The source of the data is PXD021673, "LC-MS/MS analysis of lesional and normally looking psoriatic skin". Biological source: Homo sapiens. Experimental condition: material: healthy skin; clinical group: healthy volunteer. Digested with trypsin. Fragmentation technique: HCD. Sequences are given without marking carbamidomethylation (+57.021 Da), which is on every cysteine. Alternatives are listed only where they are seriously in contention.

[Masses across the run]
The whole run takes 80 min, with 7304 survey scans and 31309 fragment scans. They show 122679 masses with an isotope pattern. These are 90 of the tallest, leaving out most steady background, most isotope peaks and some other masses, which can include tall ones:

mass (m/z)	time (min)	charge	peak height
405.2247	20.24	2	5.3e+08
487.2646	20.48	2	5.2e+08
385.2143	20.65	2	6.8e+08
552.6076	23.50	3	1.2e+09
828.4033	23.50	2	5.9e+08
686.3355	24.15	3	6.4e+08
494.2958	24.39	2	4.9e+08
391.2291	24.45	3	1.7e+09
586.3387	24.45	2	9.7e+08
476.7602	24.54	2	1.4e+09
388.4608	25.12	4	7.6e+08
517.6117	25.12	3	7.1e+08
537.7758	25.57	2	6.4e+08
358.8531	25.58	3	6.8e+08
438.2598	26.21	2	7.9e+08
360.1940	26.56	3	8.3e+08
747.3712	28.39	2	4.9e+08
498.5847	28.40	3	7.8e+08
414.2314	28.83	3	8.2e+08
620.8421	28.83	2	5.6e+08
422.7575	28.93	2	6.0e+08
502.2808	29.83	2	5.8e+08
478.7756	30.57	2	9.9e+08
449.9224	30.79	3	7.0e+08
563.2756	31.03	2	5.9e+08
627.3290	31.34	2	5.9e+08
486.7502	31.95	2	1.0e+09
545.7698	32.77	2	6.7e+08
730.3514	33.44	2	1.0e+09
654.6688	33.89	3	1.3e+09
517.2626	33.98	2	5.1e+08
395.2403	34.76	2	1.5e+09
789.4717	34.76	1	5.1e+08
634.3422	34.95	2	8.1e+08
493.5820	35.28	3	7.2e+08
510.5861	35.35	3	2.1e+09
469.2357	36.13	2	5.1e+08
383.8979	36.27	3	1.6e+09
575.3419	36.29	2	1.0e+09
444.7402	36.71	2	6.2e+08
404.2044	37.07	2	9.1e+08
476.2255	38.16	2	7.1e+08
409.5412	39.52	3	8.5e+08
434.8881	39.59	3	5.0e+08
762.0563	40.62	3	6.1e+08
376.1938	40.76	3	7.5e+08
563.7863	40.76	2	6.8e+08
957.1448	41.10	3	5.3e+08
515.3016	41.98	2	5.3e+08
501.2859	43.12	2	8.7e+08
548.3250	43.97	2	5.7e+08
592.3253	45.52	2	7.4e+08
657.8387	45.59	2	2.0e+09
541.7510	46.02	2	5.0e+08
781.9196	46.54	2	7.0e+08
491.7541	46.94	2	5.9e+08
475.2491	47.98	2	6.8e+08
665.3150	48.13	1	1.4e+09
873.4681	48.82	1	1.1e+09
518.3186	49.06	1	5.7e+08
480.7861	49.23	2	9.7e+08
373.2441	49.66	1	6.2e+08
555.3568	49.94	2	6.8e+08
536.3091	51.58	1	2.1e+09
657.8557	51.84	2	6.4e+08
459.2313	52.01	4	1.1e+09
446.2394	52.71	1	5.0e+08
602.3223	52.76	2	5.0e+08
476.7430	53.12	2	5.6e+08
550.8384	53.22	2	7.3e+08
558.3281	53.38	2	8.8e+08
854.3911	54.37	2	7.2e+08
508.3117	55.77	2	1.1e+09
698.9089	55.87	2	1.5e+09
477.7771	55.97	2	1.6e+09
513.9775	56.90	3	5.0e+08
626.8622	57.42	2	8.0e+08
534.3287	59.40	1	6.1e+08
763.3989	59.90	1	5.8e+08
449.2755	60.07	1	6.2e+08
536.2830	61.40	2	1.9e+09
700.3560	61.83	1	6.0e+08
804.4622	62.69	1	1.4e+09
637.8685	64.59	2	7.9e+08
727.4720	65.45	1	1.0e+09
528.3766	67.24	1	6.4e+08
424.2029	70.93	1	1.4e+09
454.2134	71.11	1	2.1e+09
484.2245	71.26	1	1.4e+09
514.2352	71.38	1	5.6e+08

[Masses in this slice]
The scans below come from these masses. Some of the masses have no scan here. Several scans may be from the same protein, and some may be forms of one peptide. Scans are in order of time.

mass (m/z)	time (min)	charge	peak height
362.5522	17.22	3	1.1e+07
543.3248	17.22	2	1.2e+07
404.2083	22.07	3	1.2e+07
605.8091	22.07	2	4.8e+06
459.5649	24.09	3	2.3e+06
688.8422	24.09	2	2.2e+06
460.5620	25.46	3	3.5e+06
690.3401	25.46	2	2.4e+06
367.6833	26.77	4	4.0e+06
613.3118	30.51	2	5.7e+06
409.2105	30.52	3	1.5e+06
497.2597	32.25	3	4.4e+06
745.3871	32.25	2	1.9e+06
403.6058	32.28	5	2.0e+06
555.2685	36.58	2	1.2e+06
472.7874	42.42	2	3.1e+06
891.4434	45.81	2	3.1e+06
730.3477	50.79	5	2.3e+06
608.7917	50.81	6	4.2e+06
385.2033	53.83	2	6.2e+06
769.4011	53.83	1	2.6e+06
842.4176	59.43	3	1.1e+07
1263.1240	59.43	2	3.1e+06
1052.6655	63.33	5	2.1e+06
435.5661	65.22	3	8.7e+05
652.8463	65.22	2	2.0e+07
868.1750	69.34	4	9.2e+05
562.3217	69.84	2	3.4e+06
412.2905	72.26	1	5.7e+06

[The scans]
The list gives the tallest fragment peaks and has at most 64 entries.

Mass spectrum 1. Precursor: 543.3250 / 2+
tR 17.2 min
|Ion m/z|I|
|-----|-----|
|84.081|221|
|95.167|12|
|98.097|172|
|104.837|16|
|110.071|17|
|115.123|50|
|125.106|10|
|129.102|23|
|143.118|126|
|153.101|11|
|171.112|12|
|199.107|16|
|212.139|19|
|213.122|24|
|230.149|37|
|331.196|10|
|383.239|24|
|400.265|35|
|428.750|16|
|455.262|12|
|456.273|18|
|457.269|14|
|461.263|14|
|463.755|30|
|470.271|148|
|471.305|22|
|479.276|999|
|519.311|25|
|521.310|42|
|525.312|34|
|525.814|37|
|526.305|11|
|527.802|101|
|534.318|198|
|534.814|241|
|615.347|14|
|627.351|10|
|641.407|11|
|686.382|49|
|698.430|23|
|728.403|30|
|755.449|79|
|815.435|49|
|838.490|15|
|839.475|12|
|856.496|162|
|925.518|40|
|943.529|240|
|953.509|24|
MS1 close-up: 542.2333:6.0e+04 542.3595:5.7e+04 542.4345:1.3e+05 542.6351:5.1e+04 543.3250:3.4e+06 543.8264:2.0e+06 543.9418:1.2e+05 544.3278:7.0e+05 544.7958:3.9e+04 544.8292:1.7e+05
Candidate: NISAKTAPRK
ID confidence: 90%
Not ruled out: none in contention
Peak annotations: 84.081: imm(K-NH3) | 129.102: y_1-H2O | 383.239: y_3-NH3 | 400.265: y_3 | 461.263: b_9-H2O^2 | 470.271: b_9^2 | 471.305: y_4 | 534.318: prec-H2O^2 | 534.814: prec-NH3^2 | 615.347: b_6 | 686.382: b_7

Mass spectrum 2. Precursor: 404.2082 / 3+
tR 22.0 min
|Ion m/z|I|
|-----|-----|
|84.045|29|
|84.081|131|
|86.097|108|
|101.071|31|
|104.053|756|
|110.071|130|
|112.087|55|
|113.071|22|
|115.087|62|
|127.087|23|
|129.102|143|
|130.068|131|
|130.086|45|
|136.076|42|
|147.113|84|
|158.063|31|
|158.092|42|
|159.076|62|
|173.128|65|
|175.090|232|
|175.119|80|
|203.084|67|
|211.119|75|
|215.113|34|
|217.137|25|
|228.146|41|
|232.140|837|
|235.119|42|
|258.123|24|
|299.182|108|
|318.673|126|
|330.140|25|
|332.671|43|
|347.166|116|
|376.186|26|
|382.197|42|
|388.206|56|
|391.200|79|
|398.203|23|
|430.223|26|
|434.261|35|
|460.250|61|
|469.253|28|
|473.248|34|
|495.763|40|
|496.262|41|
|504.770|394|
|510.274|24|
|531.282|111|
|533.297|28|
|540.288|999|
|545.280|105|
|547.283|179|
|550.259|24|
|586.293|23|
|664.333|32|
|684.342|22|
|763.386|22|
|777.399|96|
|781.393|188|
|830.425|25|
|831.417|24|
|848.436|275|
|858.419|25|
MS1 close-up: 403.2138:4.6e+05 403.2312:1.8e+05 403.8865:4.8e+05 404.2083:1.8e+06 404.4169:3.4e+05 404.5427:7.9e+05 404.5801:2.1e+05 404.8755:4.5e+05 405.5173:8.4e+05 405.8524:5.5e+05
Candidate: MAARPHSIDGR
ID confidence: 99%
Not ruled out: none in contention
Peak annotations: 86.097: imm(L/I) | 104.053: imm(M) | 110.071: imm(H) | 112.087: imm(R-NH3) | 158.092: y_1-NH3 | 175.090: a_2 | 175.119: y_1 | 203.084: b_2 | 215.113: y_2-NH3 | 228.146: AR internal | 232.140: y_2 | 235.119: PH internal | 299.182: AAR internal | 330.140: y_3-NH3 | 332.671: b_6^2 | 347.166: y_3 | 376.186: b_7^2 | 382.197: y_7-H2O^2 | 391.200: y_7^2 | 398.203: prec-H2O^3 | 430.223: b_4 | 460.250: y_4 | 469.253: y_8^2 | 495.763: y_9-H2O^2 | 496.262: y_9-H2O^2 isotope | 504.770: y_9^2 | 531.282: y_10-H2O^2 | 540.288: y_10^2 | 547.283: y_5 | 550.259: PHSID internal | 664.333: b_6 | 684.342: y_6 | 763.386: y_7-H2O | 781.393: y_7

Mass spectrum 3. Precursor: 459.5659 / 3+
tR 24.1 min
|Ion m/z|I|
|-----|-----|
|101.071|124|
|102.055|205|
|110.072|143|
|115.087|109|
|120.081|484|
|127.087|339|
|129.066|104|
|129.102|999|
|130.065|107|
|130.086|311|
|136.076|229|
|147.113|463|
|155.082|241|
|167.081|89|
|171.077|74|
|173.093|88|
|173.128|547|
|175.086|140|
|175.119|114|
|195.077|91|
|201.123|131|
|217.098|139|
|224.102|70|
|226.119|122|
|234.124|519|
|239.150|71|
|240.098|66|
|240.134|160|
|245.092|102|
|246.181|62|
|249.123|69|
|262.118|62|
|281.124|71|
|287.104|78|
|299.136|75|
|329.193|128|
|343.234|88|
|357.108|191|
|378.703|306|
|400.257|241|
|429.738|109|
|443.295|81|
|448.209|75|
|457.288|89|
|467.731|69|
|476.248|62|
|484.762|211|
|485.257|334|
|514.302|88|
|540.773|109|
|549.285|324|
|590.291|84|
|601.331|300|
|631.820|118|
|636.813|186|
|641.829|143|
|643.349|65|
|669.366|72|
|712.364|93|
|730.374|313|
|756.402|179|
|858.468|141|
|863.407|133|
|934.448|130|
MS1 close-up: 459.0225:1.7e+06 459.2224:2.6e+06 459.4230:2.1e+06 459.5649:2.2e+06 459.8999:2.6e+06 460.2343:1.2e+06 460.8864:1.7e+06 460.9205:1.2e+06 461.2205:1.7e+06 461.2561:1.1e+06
Candidate: NFEQKESNGPVK
ID confidence: 99%
Not ruled out: none in contention
Peak annotations: 101.071: imm(Q) | 102.055: imm(E) | 120.081: imm(F) | 129.102: y_1-H2O | 130.086: y_1-NH3 | 147.113: y_1 | 234.124: a_2 | 245.092: b_2-NH3 | 246.181: y_2 | 262.118: b_2 | 343.234: y_3 | 400.257: y_4 | 429.738: y_8^2 | 484.762: y_9-H2O^2 | 485.257: y_9-NH3^2 | 514.302: y_5 | 549.285: y_10-H2O^2 | 601.331: y_6 | 631.820: y_11^2 | 712.364: y_7-H2O | 730.374: y_7 | 858.468: y_8

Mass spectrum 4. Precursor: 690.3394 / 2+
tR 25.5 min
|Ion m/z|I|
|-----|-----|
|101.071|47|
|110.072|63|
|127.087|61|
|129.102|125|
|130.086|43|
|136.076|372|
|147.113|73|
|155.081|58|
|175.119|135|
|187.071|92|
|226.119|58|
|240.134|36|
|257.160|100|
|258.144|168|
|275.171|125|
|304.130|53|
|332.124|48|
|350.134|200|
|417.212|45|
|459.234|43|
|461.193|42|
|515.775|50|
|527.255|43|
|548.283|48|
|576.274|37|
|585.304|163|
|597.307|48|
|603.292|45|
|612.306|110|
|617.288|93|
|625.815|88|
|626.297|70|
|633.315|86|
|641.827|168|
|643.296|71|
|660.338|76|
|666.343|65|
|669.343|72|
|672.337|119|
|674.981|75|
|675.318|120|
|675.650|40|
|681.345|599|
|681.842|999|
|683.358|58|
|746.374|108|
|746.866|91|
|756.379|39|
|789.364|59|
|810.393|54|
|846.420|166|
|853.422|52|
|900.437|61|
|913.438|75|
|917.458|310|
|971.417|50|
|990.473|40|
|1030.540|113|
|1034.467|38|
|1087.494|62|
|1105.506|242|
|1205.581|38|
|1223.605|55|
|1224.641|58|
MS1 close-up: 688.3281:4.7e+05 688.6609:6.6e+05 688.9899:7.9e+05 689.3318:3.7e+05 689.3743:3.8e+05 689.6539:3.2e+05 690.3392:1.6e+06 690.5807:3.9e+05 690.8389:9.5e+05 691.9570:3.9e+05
Candidate: EGYIAYRHDQK
ID confidence: 99%
Not ruled out: none in contention
Peak annotations: 101.071: imm(Q) | 110.072: imm(H) | 129.102: y_1-H2O | 130.086: y_1-NH3 | 136.076: imm(Y) | 147.113: y_1 | 187.071: b_2 | 257.160: y_2-H2O | 258.144: y_2-NH3 | 275.171: y_2 | 332.124: b_3-H2O | 350.134: b_3 | 459.234: y_7^2 | 515.775: y_8^2 | 527.255: y_4 | 597.307: y_9^2 | 617.288: b_10^2 | 625.815: y_10^2 | 683.358: y_5 | 846.420: y_6 | 853.422: b_7 | 900.437: y_7-NH3 | 917.458: y_7 | 990.473: b_8 | 1030.540: y_8 | 1087.494: b_9-H2O | 1105.506: b_9

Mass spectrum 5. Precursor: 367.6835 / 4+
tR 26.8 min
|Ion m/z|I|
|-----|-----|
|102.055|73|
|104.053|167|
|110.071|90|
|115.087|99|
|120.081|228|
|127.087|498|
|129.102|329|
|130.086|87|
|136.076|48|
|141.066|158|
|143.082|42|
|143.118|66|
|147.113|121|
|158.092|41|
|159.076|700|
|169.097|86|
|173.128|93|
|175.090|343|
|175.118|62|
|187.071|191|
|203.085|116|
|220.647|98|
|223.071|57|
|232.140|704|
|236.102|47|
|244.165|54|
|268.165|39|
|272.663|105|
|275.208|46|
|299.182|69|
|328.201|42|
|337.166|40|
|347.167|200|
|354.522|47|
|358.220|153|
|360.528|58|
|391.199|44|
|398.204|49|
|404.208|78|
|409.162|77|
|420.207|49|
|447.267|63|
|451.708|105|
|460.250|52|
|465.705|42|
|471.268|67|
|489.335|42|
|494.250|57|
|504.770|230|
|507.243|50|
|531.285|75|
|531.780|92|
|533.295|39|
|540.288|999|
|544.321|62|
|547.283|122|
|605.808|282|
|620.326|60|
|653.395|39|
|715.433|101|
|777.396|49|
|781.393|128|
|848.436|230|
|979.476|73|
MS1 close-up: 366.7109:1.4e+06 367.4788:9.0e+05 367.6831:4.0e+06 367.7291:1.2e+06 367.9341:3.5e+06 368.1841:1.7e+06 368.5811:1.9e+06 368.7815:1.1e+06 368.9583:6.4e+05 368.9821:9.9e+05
Compared with scan 2, this peptide measures about 257.10 Da heavier. Recurring here: scan 2's y_2, y_3, y_4, y_5, y_7, y_7^2, y_9^2 and y_10^2.
Candidate: DAAMAARPHSIDGR
ID confidence: 99%
Not ruled out: none in contention
Peak annotations: 104.053: imm(M) | 110.071: imm(H) | 115.087: AA-CO internal | 143.082: AA internal | 158.092: y_1-NH3 | 159.076: a_2 | 175.090: AM-CO internal | 175.118: y_1 | 187.071: b_2 | 203.085: AM internal | 232.140: y_2 | 299.182: AAR internal | 347.167: y_3 | 360.528: y_10^3 | 391.199: y_7^2 | 404.208: y_11^3 | 460.250: y_4 | 504.770: y_9^2 | 531.285: y_10-H2O^2 | 531.780: y_10-NH3^2 | 540.288: y_10^2 | 547.283: y_5 | 605.808: y_11^2 | 781.393: y_7

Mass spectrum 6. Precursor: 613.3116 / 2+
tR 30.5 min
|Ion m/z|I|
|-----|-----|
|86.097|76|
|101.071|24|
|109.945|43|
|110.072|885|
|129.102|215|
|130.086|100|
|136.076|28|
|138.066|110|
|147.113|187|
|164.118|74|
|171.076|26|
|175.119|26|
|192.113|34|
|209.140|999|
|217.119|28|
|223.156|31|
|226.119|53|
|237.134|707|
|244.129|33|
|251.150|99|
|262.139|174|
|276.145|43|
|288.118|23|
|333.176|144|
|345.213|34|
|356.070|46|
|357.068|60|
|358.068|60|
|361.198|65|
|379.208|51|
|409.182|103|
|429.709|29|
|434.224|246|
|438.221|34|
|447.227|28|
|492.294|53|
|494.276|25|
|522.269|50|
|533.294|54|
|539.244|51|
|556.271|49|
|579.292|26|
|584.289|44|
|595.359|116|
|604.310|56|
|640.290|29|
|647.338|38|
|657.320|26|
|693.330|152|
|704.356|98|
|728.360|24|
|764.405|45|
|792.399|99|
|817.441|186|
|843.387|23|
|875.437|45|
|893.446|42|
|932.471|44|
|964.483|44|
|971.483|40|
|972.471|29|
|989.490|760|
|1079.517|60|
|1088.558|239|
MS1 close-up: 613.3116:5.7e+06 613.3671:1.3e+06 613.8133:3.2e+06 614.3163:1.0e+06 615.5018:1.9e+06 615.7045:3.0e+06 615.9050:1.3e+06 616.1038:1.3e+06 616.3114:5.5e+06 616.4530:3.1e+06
Candidate: HVGDLGNVTADK
ID confidence: 99%
Not ruled out: none in contention
Peak annotations: 86.097: imm(L/I) | 110.072: imm(H) | 129.102: y_1-H2O | 130.086: y_1-NH3 | 147.113: y_1 | 209.140: a_2 | 237.134: b_2 | 244.129: y_2-H2O | 262.139: y_2 | 276.145: b_3-H2O | 288.118: TAD internal | 333.176: y_3 | 409.182: b_4 | 434.224: y_4 | 438.221: b_9-H2O^2 | 447.227: b_9^2 | 522.269: b_5 | 533.294: y_5 | 579.292: b_6 | 604.310: prec-H2O^2 | 647.338: y_6 | 693.330: b_7 | 704.356: y_7 | 764.405: a_8 | 792.399: b_8 | 817.441: y_8 | 875.437: b_9-H2O | 893.446: b_9 | 932.471: y_9 | 964.483: b_10 | 971.483: y_10-H2O | 972.471: y_10-NH3 | 989.490: y_10 | 1079.517: b_11 | 1088.558: y_11

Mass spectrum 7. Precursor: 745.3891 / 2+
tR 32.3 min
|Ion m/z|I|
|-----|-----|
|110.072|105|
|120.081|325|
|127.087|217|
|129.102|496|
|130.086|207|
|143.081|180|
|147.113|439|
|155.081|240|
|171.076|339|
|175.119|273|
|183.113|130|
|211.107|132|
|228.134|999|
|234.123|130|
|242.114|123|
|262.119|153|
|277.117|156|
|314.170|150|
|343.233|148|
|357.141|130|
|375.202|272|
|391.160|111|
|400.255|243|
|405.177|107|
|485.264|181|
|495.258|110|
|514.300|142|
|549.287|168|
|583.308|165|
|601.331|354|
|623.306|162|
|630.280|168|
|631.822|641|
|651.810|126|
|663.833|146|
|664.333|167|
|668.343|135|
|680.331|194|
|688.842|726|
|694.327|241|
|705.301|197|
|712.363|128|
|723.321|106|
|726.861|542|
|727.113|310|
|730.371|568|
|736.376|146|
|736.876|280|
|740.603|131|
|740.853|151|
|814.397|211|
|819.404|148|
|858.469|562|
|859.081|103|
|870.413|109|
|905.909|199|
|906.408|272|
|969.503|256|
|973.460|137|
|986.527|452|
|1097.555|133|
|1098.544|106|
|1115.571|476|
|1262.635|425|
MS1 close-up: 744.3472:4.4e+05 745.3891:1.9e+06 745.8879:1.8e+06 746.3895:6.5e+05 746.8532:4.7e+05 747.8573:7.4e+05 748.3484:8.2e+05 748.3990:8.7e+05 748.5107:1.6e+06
Against scan 3, the neutral mass is about 113.09 Da heavier. Shared peaks include scan 3's y_1, y_3, y_4, y_5, y_6, y_7, y_8 and y_11^2. Moved by the same mass: scan 3's b_2 to 375.202 (b_3 here).
Candidate: INFEQKESNGPVK
ID confidence: 99%
Not ruled out: none in contention
Peak annotations: 120.081: imm(F) | 127.087: GP-CO internal | 129.102: y_1-H2O | 130.086: y_1-NH3 | 147.113: y_1 | 155.081: GP internal | 211.107: b_2-NH3 | 228.134: b_2 | 234.123: NF-CO internal | 262.119: NF internal | 277.117: FE internal | 343.233: y_3 | 375.202: b_3 | 391.160: NFE internal | 400.255: y_4 | 405.177: FEQ internal | 514.300: y_5 | 549.287: y_10-H2O^2 | 601.331: y_6 | 623.306: y_11-NH3^2 | 631.822: y_11^2 | 680.331: y_12-NH3^2 | 688.842: y_12^2 | 712.363: y_7-H2O | 730.371: y_7 | 736.376: prec-H2O^2 | 736.876: prec-NH3^2 | 858.469: y_8 | 969.503: y_9-NH3 | 986.527: y_9 | 1097.555: y_10-H2O | 1098.544: y_10-NH3 | 1115.571: y_10 | 1262.635: y_11

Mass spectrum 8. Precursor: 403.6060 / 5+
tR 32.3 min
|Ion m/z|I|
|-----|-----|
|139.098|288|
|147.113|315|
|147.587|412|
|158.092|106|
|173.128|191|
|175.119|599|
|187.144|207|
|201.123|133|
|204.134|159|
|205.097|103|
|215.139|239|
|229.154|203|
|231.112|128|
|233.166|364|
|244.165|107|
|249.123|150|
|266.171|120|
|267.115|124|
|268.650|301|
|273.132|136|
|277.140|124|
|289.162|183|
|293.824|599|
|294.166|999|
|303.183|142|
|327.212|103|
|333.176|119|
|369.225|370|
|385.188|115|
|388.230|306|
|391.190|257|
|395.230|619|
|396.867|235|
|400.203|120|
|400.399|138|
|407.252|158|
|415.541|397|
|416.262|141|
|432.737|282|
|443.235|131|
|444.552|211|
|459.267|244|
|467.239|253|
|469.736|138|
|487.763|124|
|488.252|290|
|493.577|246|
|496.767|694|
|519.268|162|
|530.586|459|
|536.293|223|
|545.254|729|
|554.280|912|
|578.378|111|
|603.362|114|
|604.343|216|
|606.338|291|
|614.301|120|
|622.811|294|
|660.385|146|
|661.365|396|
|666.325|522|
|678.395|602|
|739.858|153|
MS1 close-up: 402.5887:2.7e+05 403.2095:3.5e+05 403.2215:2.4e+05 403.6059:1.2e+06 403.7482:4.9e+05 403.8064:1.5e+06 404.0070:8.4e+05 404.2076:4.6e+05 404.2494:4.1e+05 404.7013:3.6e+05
Candidate: RHLEFSHDQYRELQR
ID confidence: 99%
Not ruled out: none in contention
Peak annotations: 147.587: b_2^2 | 158.092: y_1-NH3 | 175.119: y_1 | 266.171: a_2 | 268.650: b_4^2 | 277.140: b_2-NH3 | 294.166: b_2 | 333.176: b_5-H2O^2 | 400.203: prec-NH3^5 | 400.399: prec-NH3^5 isotope | 407.252: b_3 | 415.541: y_9^3 | 416.262: y_3 | 432.737: y_6^2 | 444.552: y_10^3 | 487.763: y_7-H2O^2 | 488.252: y_7-NH3^2 | 493.577: y_11^3 | 496.767: y_7^2 | 519.268: b_4-NH3 | 536.293: b_4 | 554.280: y_8^2 | 614.301: y_9-NH3^2 | 622.811: y_9^2 | 666.325: y_10^2 | 739.858: y_11^2

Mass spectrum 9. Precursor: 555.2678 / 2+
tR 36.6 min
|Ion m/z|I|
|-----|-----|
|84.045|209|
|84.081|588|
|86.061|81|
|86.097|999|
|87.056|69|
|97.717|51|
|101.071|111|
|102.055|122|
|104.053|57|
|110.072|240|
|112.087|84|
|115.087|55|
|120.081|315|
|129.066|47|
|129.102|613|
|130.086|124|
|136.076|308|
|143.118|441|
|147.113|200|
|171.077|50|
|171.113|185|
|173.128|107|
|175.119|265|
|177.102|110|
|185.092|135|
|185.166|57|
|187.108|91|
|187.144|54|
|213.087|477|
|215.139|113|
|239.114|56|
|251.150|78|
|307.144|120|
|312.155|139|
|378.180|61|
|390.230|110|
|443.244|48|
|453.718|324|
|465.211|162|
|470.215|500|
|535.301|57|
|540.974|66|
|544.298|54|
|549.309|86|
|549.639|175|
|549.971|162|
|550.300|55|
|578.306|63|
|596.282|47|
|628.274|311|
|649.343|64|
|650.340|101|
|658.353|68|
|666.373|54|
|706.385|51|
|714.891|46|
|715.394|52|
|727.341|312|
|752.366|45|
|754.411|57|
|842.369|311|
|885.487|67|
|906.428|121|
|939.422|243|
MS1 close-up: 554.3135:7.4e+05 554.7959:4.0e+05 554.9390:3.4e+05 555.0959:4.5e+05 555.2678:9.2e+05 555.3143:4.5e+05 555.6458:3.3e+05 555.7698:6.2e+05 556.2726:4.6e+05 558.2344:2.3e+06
Candidate: AVPDVYSACK
ID confidence: 99%
Not ruled out: none in contention
Peak annotations: 84.081: imm(K-NH3) | 129.102: y_1-H2O | 130.086: y_1-NH3 | 136.076: imm(Y) | 143.118: a_2 | 147.113: y_1 | 171.113: b_2 | 307.144: y_2 | 312.155: VPD internal | 378.180: y_3 | 465.211: y_4 | 470.215: y_8^2 | 628.274: y_5 | 727.341: y_6 | 842.369: y_7 | 939.422: y_8

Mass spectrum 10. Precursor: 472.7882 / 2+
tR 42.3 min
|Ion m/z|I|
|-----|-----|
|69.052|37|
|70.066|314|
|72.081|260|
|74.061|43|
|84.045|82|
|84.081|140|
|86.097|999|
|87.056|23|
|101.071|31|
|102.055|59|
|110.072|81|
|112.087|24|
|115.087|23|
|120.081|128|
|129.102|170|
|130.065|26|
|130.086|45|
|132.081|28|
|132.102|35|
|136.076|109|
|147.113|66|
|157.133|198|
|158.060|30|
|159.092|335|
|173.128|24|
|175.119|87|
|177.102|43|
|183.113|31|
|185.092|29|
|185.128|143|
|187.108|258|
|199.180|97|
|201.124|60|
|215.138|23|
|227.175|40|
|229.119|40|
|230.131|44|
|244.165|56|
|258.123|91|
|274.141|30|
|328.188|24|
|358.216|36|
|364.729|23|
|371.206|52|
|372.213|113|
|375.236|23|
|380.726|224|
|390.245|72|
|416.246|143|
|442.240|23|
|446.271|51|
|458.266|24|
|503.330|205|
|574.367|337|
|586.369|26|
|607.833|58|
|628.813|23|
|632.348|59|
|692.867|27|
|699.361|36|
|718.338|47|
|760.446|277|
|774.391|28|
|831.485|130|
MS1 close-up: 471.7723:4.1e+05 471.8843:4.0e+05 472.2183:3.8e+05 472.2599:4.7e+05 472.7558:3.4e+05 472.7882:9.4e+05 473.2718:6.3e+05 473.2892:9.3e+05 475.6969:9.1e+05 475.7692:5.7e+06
Candidate: IAWALSRK
ID confidence: 99%
Not ruled out: none in contention
Peak annotations: 84.081: imm(K-NH3) | 86.097: imm(L/I) | 112.087: imm(R-NH3) | 129.102: y_1-H2O | 130.086: y_1-NH3 | 147.113: y_1 | 157.133: a_2 | 159.092: imm(W) | 173.128: LS-CO internal | 183.113: LS-H2O internal | 185.128: b_2 | 201.124: LS internal | 258.123: AW internal | 371.206: b_3 | 372.213: y_6-NH3^2 | 380.726: y_6^2 | 390.245: y_3 | 416.246: y_7^2 | 442.240: b_4 | 503.330: y_4 | 574.367: y_5 | 760.446: y_6 | 831.485: y_7

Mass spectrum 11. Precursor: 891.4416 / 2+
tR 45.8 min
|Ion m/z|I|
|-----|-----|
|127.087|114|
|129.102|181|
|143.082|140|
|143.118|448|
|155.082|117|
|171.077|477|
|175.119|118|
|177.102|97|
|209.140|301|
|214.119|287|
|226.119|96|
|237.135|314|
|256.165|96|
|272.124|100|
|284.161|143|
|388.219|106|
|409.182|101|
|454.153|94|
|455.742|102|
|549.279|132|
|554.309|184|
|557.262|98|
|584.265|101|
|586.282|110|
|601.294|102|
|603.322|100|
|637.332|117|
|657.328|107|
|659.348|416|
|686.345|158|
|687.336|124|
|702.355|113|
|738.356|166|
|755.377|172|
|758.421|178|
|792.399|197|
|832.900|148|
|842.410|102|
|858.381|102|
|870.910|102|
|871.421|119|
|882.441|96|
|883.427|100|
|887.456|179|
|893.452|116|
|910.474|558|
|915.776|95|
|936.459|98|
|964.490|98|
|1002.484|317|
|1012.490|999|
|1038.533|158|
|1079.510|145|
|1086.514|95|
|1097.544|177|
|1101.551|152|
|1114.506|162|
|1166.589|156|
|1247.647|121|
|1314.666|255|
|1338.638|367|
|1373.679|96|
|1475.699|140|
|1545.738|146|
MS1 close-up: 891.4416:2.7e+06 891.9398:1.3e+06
Relative to scan 6, this peptide measures about 556.26 Da heavier. Shared peaks include scan 6's b_2, b_4, b_8, b_9, b_10 and b_11. Shifted by that mass: scan 6's y_8 to 1373.679 (y_14 here), y_10 to 1545.738 (y_16 here).
Candidate: HVGDLGNVTADKDGVADV
ID confidence: 75%
Not ruled out: none in contention
Peak annotations: 209.140: a_2 | 237.135: b_2 | 409.182: b_4 | 557.262: y_6-H2O | 686.345: y_7-NH3 | 792.399: b_8 | 832.900: b_17^2 | 871.421: y_9-H2O | 882.441: prec-H2O^2 | 893.452: b_9 | 964.490: b_10 | 1079.510: b_11 | 1373.679: y_14 | 1545.738: y_16

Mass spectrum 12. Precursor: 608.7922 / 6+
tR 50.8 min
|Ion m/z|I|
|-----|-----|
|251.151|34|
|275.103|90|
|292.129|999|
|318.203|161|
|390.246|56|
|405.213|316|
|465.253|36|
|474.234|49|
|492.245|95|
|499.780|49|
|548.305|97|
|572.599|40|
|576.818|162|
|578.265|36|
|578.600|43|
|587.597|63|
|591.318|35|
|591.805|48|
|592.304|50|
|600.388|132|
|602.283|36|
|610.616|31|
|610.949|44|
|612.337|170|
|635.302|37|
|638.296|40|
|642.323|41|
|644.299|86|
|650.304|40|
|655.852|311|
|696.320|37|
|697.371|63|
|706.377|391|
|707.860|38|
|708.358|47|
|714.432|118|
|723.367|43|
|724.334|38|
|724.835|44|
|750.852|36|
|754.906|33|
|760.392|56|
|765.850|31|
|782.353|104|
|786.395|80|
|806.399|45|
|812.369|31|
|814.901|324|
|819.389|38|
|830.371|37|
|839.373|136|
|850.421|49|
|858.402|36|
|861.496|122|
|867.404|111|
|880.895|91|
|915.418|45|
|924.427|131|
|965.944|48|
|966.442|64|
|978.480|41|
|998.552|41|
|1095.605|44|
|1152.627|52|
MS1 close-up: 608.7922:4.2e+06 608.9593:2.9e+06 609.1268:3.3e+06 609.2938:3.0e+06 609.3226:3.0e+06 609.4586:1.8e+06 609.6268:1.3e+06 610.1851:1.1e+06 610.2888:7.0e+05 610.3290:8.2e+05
Candidate: GLTEGLHGFHVHEFGDNTAGCTSAGPHFNPLSRK
ID confidence: 99%
Not ruled out: none in contention
Peak annotations: 251.151: LH internal | 390.246: y_3 | 499.780: y_8^2 | 548.305: y_9^2 | 576.818: y_10^2 | 578.600: b_16^3 | 600.388: y_5 | 612.337: y_11^2 | 650.304: b_18^3 | 655.852: y_12^2 | 697.371: y_13-H2O^2 | 706.377: y_13^2 | 714.432: y_6 | 786.395: y_14^2 | 814.901: y_15^2 | 850.421: y_16^2 | 858.402: b_16-H2O^2 | 861.496: y_7 | 867.404: b_16^2 | 915.418: b_17-H2O^2 | 924.427: b_17^2 | 965.944: b_18-H2O^2 | 966.442: b_18-NH3^2 | 998.552: y_8 | 1095.605: y_9 | 1152.627: y_10

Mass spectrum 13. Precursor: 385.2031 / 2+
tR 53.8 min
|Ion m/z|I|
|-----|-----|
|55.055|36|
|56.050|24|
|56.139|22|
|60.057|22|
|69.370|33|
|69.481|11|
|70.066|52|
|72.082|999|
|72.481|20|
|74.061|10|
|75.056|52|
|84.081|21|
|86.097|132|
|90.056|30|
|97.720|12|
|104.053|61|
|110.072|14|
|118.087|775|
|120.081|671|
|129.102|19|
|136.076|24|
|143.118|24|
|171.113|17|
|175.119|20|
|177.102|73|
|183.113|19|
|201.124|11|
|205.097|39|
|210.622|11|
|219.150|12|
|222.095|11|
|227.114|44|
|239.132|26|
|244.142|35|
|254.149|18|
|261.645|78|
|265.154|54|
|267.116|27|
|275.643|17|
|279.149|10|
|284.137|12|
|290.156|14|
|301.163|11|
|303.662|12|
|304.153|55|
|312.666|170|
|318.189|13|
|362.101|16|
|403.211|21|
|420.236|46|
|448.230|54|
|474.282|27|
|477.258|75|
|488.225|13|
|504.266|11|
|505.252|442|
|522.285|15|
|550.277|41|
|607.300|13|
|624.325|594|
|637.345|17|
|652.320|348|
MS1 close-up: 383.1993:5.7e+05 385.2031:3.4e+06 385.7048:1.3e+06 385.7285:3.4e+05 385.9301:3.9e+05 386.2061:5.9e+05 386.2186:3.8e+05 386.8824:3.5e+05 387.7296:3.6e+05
Candidate: SRGFGFV
ID confidence: 95%
Not ruled out: none in contention
Peak annotations: 72.082: imm(V) | 118.087: y_1 | 120.081: imm(F) | 177.102: GF-CO internal | 205.097: GF internal | 227.114: b_2-NH3 | 244.142: b_2 | 265.154: y_2 | 284.137: b_3-NH3 | 301.163: b_3 | 420.236: a_4 | 448.230: b_4 | 477.258: a_5 | 488.225: b_5-NH3 | 505.252: b_5 | 624.325: a_6 | 652.320: b_6

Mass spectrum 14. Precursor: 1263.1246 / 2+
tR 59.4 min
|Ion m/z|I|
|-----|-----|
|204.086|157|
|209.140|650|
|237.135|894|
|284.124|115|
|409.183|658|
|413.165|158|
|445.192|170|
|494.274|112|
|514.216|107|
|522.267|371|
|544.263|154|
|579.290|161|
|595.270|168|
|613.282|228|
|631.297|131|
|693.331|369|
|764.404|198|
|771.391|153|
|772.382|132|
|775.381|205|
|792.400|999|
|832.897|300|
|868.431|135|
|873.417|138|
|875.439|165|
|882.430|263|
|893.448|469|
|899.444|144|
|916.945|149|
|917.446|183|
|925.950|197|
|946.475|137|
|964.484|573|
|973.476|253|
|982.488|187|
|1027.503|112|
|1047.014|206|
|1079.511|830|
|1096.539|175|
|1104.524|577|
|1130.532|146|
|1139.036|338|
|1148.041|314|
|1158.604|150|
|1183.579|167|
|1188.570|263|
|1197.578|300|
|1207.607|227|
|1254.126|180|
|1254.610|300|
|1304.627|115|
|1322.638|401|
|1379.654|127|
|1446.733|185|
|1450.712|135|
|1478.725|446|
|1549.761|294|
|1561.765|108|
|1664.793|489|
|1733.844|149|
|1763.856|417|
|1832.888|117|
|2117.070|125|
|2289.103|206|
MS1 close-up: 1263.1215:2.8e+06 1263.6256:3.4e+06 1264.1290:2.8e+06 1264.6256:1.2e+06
Relative to scan 6, the neutral mass is about 1299.63 Da heavier. Shared peaks include that scan's b_4, b_5, b_6, b_7, b_8, b_9, b_10 and b_11. Moved by the same mass: that scan's y_1 to 1446.733 (y_14 here), y_2 to 1561.765 (y_15 here), y_4 to 1733.844 (y_17 here), y_8 to 2117.070 (y_21 here), y_10 to 2289.103 (y_23 here).
Candidate: HVGDLGNVTADKDGVADVSIEDSVI
ID confidence: 99%
Not ruled out: none in contention
Peak annotations: 209.140: a_2 | 237.135: b_2 | 409.183: b_4 | 445.192: SIED internal | 494.274: a_5 | 522.267: b_5 | 544.263: y_5-H2O | 579.290: b_6 | 693.331: b_7 | 764.404: a_8 | 772.382: y_15-H2O^2 | 775.381: b_16^2 | 792.400: b_8 | 832.897: b_17^2 | 875.439: b_9-H2O | 882.430: b_18^2 | 893.448: b_9 | 925.950: b_19^2 | 946.475: b_10-H2O | 964.484: b_10 | 973.476: b_20-H2O^2 | 982.488: b_20^2 | 1047.014: b_21^2 | 1079.511: b_11 | 1104.524: b_22^2 | 1139.036: b_23-H2O^2 | 1148.041: b_23^2 | 1188.570: b_24-H2O^2 | 1197.578: b_24^2 | 1207.607: b_12 | 1254.126: prec-H2O^2 | 1254.610: prec-NH3^2 | 1304.627: b_13-H2O | 1322.638: b_13 | 1379.654: b_14 | 1446.733: y_14 | 1478.725: b_15 | 1549.761: b_16 | 1561.765: y_15 | 1664.793: b_17 | 1733.844: y_17 | 1763.856: b_18 | 2117.070: y_21 | 2289.103: y_23

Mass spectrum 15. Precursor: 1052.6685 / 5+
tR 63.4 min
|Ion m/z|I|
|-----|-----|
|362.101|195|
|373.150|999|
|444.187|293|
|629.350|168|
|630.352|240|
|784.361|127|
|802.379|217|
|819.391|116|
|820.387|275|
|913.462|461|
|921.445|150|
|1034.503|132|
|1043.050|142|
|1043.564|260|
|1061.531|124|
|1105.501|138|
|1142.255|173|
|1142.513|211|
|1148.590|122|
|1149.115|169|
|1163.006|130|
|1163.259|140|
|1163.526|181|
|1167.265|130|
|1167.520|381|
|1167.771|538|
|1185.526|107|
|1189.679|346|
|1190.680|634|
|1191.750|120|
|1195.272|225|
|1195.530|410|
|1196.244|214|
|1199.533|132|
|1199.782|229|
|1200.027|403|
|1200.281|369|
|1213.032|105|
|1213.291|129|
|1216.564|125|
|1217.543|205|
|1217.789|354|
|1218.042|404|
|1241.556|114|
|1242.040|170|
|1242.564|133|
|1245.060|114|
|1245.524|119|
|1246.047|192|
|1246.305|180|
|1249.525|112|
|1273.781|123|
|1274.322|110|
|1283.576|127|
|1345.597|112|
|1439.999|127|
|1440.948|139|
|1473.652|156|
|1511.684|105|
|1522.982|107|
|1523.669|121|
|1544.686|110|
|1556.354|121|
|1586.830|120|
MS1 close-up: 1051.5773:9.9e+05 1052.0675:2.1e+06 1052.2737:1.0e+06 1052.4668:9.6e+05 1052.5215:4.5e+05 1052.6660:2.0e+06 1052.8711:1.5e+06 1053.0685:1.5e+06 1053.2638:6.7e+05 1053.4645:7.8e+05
Candidate: unassigned

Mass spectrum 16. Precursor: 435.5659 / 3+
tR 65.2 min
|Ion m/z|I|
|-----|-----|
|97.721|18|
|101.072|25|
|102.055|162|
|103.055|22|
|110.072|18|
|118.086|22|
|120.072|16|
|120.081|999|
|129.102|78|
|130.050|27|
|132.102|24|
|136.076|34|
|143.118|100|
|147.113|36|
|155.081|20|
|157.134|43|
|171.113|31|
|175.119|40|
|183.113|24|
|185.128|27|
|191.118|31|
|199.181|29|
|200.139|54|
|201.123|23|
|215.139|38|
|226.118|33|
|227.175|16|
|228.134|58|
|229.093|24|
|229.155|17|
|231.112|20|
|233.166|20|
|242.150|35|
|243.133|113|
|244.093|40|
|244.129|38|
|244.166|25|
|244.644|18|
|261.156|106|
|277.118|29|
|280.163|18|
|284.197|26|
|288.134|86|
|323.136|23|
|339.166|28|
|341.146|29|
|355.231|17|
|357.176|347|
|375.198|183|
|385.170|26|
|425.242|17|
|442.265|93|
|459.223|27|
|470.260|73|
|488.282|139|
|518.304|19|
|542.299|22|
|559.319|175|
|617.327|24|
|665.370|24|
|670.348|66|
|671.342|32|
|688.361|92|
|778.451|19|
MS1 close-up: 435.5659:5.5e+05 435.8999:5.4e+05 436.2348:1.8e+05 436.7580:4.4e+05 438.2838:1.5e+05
Candidate: LENLFEALNNK
ID confidence: 99%
Not ruled out: none in contention
Peak annotations: 102.055: imm(E) | 120.081: imm(F) | 129.102: y_1-H2O | 147.113: y_1 | 157.134: AL-CO internal | 185.128: AL internal | 200.139: NL-CO internal | 215.139: a_2 | 228.134: NL internal | 229.093: NN internal | 243.133: b_2 | 244.093: EN internal | 244.129: y_2-NH3 | 244.644: y_4^2 | 261.156: y_2 | 277.118: FE internal | 280.163: y_5^2 | 339.166: b_3-H2O | 357.176: b_3 | 375.198: y_3 | 442.265: a_4 | 470.260: b_4 | 488.282: y_4 | 559.319: y_5 | 617.327: b_5 | 670.348: y_6-H2O | 688.361: y_6

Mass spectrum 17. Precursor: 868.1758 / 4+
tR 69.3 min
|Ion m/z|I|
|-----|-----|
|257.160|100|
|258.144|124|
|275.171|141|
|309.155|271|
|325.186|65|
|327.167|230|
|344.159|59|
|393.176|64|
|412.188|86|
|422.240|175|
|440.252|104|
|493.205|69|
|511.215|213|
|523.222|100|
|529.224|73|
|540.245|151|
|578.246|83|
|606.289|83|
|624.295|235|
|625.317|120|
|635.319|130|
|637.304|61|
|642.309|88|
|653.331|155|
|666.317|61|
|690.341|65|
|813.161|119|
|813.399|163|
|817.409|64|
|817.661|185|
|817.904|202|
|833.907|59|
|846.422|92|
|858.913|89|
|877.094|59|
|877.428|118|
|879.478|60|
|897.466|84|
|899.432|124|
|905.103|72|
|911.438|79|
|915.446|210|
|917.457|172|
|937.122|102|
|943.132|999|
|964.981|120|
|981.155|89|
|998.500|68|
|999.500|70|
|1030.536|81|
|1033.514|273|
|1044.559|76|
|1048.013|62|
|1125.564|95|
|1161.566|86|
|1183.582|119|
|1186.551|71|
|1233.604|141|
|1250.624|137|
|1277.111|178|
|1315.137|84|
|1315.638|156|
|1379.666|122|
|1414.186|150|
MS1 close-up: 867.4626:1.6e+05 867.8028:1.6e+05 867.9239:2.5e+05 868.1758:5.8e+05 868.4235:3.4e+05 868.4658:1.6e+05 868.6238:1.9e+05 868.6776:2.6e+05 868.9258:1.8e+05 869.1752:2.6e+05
Candidate: DSPQTIPTYTDALHVYSTVEGYIAYRHDQK isolated at M+1
ID confidence: 99%
Not ruled out: none in contention
Peak annotations: 257.160: y_2-H2O | 258.144: y_2-NH3 | 275.171: y_2 | 309.155: PQT-H2O internal | 327.167: PQT internal | 440.252: PQTI internal | 511.215: b_5-H2O | 529.224: b_5 | 578.246: PTYTD internal | 624.295: b_6-H2O | 642.309: b_6 | 690.341: y_11^2 | 817.409: y_28^4 | 817.661: y_28^4 isotope | 833.907: y_14^2 | 846.422: y_6 | 877.094: y_22^3 | 877.428: y_22^3 isotope | 915.446: y_15^2 | 917.457: y_7 | 943.132: y_24^3 | 964.981: y_16^2 | 1030.536: y_8 | 1033.514: y_17^2 | 1125.564: y_19^2 | 1233.604: y_21^2 | 1250.624: y_10 | 1315.137: y_22^2 | 1315.638: y_22^2 isotope | 1379.666: y_11 | 1414.186: y_24^2

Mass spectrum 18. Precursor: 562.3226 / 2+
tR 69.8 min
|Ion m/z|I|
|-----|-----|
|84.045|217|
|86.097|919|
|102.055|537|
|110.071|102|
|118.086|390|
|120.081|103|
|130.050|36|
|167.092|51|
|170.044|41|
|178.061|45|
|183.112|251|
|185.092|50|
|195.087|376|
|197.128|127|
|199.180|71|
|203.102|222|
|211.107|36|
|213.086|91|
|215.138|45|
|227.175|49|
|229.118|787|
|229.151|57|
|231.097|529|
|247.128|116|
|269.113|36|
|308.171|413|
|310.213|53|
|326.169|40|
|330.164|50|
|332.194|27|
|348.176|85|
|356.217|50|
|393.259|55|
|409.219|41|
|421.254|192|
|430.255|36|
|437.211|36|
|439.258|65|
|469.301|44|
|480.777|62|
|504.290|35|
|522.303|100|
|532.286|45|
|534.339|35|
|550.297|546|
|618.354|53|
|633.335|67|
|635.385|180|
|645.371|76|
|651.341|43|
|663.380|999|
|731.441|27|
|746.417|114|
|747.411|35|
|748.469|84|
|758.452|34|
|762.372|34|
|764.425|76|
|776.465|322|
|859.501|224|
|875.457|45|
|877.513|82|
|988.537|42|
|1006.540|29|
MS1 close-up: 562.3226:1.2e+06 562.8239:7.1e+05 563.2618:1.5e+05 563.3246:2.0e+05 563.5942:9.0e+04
Candidate: GHILELLTEV
ID confidence: 99%
Not ruled out: none in contention
Peak annotations: 84.045: imm(E-H2O) | 86.097: imm(L/I) | 102.055: imm(E) | 110.071: imm(H) | 118.086: y_1 | 167.092: a_2 | 195.087: b_2 | 197.128: LT-H2O internal | 199.180: IL-CO internal | 203.102: TE-CO internal | 213.086: TE-H2O internal | 215.138: LT internal | 227.175: IL internal | 229.118: y_2-H2O | 231.097: TE internal | 247.128: y_2 | 308.171: b_3 | 330.164: y_3-H2O | 332.194: b_6^2 | 348.176: y_3 | 356.217: ILE internal | 393.259: a_4 | 421.254: b_4 | 430.255: b_8-H2O^2 | 439.258: b_8^2 | 469.301: ILEL internal | 522.303: a_5 | 532.286: b_5-H2O | 550.297: b_5 | 635.385: a_6 | 645.371: b_6-H2O | 663.380: b_6 | 748.469: a_7 | 758.452: b_7-H2O | 776.465: b_7 | 859.501: b_8-H2O | 877.513: b_8 | 988.537: b_9-H2O

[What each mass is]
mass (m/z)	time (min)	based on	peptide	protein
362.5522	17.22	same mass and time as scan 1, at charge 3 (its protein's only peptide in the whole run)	NISAKTAPRK	CMTM1 (or a close relative) (rests on one peptide)
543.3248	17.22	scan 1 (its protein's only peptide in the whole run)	NISAKTAPRK	CMTM1 (or a close relative) (rests on one peptide)
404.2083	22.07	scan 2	MAARPHSIDGR	HNRNPA2B1
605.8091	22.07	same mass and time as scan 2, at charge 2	MAARPHSIDGR	HNRNPA2B1
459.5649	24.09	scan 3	NFEQKESNGPVK	SOD1
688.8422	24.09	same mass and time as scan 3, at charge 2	NFEQKESNGPVK	SOD1
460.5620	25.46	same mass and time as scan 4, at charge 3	EGYIAYRHDQK	CASP14
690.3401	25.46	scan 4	EGYIAYRHDQK	CASP14
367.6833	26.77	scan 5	DAAMAARPHSIDGR	HNRNPA2B1
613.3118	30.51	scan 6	HVGDLGNVTADK	SOD1
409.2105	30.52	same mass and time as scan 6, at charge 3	HVGDLGNVTADK	SOD1
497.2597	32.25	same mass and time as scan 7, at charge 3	INFEQKESNGPVK	SOD1
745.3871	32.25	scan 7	INFEQKESNGPVK	SOD1
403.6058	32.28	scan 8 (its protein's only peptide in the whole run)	RHLEFSHDQYRELQR	NANS (rests on one peptide)
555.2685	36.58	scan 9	AVPDVYSACK	GLO1
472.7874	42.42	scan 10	IAWALSRK	GLO1
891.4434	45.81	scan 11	HVGDLGNVTADKDGVADV (uncertain)	SOD1, if the peptide is right
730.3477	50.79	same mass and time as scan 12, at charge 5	GLTEGLHGFHVHEFGDNTAGCTSAGPHFNPLSRK	SOD1
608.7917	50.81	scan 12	GLTEGLHGFHVHEFGDNTAGCTSAGPHFNPLSRK	SOD1
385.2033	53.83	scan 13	SRGFGFV	HNRNPA2B1 (or a close relative)
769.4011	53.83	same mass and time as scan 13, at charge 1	SRGFGFV	HNRNPA2B1 (or a close relative)
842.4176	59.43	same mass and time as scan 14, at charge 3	HVGDLGNVTADKDGVADVSIEDSVI	SOD1
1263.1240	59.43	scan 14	HVGDLGNVTADKDGVADVSIEDSVI	SOD1
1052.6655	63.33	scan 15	no label	-
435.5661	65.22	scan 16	LENLFEALNNK	CASP14
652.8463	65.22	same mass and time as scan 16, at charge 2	LENLFEALNNK	CASP14
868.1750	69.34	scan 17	DSPQTIPTYTDALHVYSTVEGYIAYRHDQK isolated at M+1	CASP14
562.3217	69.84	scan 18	GHILELLTEV	CASP14
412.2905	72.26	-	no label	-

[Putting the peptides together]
- Scans 2, 5 and 13: 3 peptides of Heterogeneous nuclear ribonucleoproteins A2/B1 (HNRNPA2B1, P22626). These scans cover residues 61-67 and 76-89 of its 353 residues. 1 of the peptides could also come from a close relative.
- Scans 3, 6, 7, 12 and 14: 5 peptides of Superoxide dismutase [Cu-Zn] (SOD1, P00441). These scans cover residues 19-31, 38-71 and 81-105 of its 154 residues. Scan 11 may belong here too.
- Scans 4, 16, 17 and 18: 4 peptides of Caspase-14 (CASP14, P31944). These scans cover residues 105-115, 154-183 and 200-209 of its 242 residues.
- Scans 9 and 10: 2 peptides of Lactoylglutathione lyase (GLO1, Q04760). These scans cover residues 89-96 and 131-140 of its 184 residues.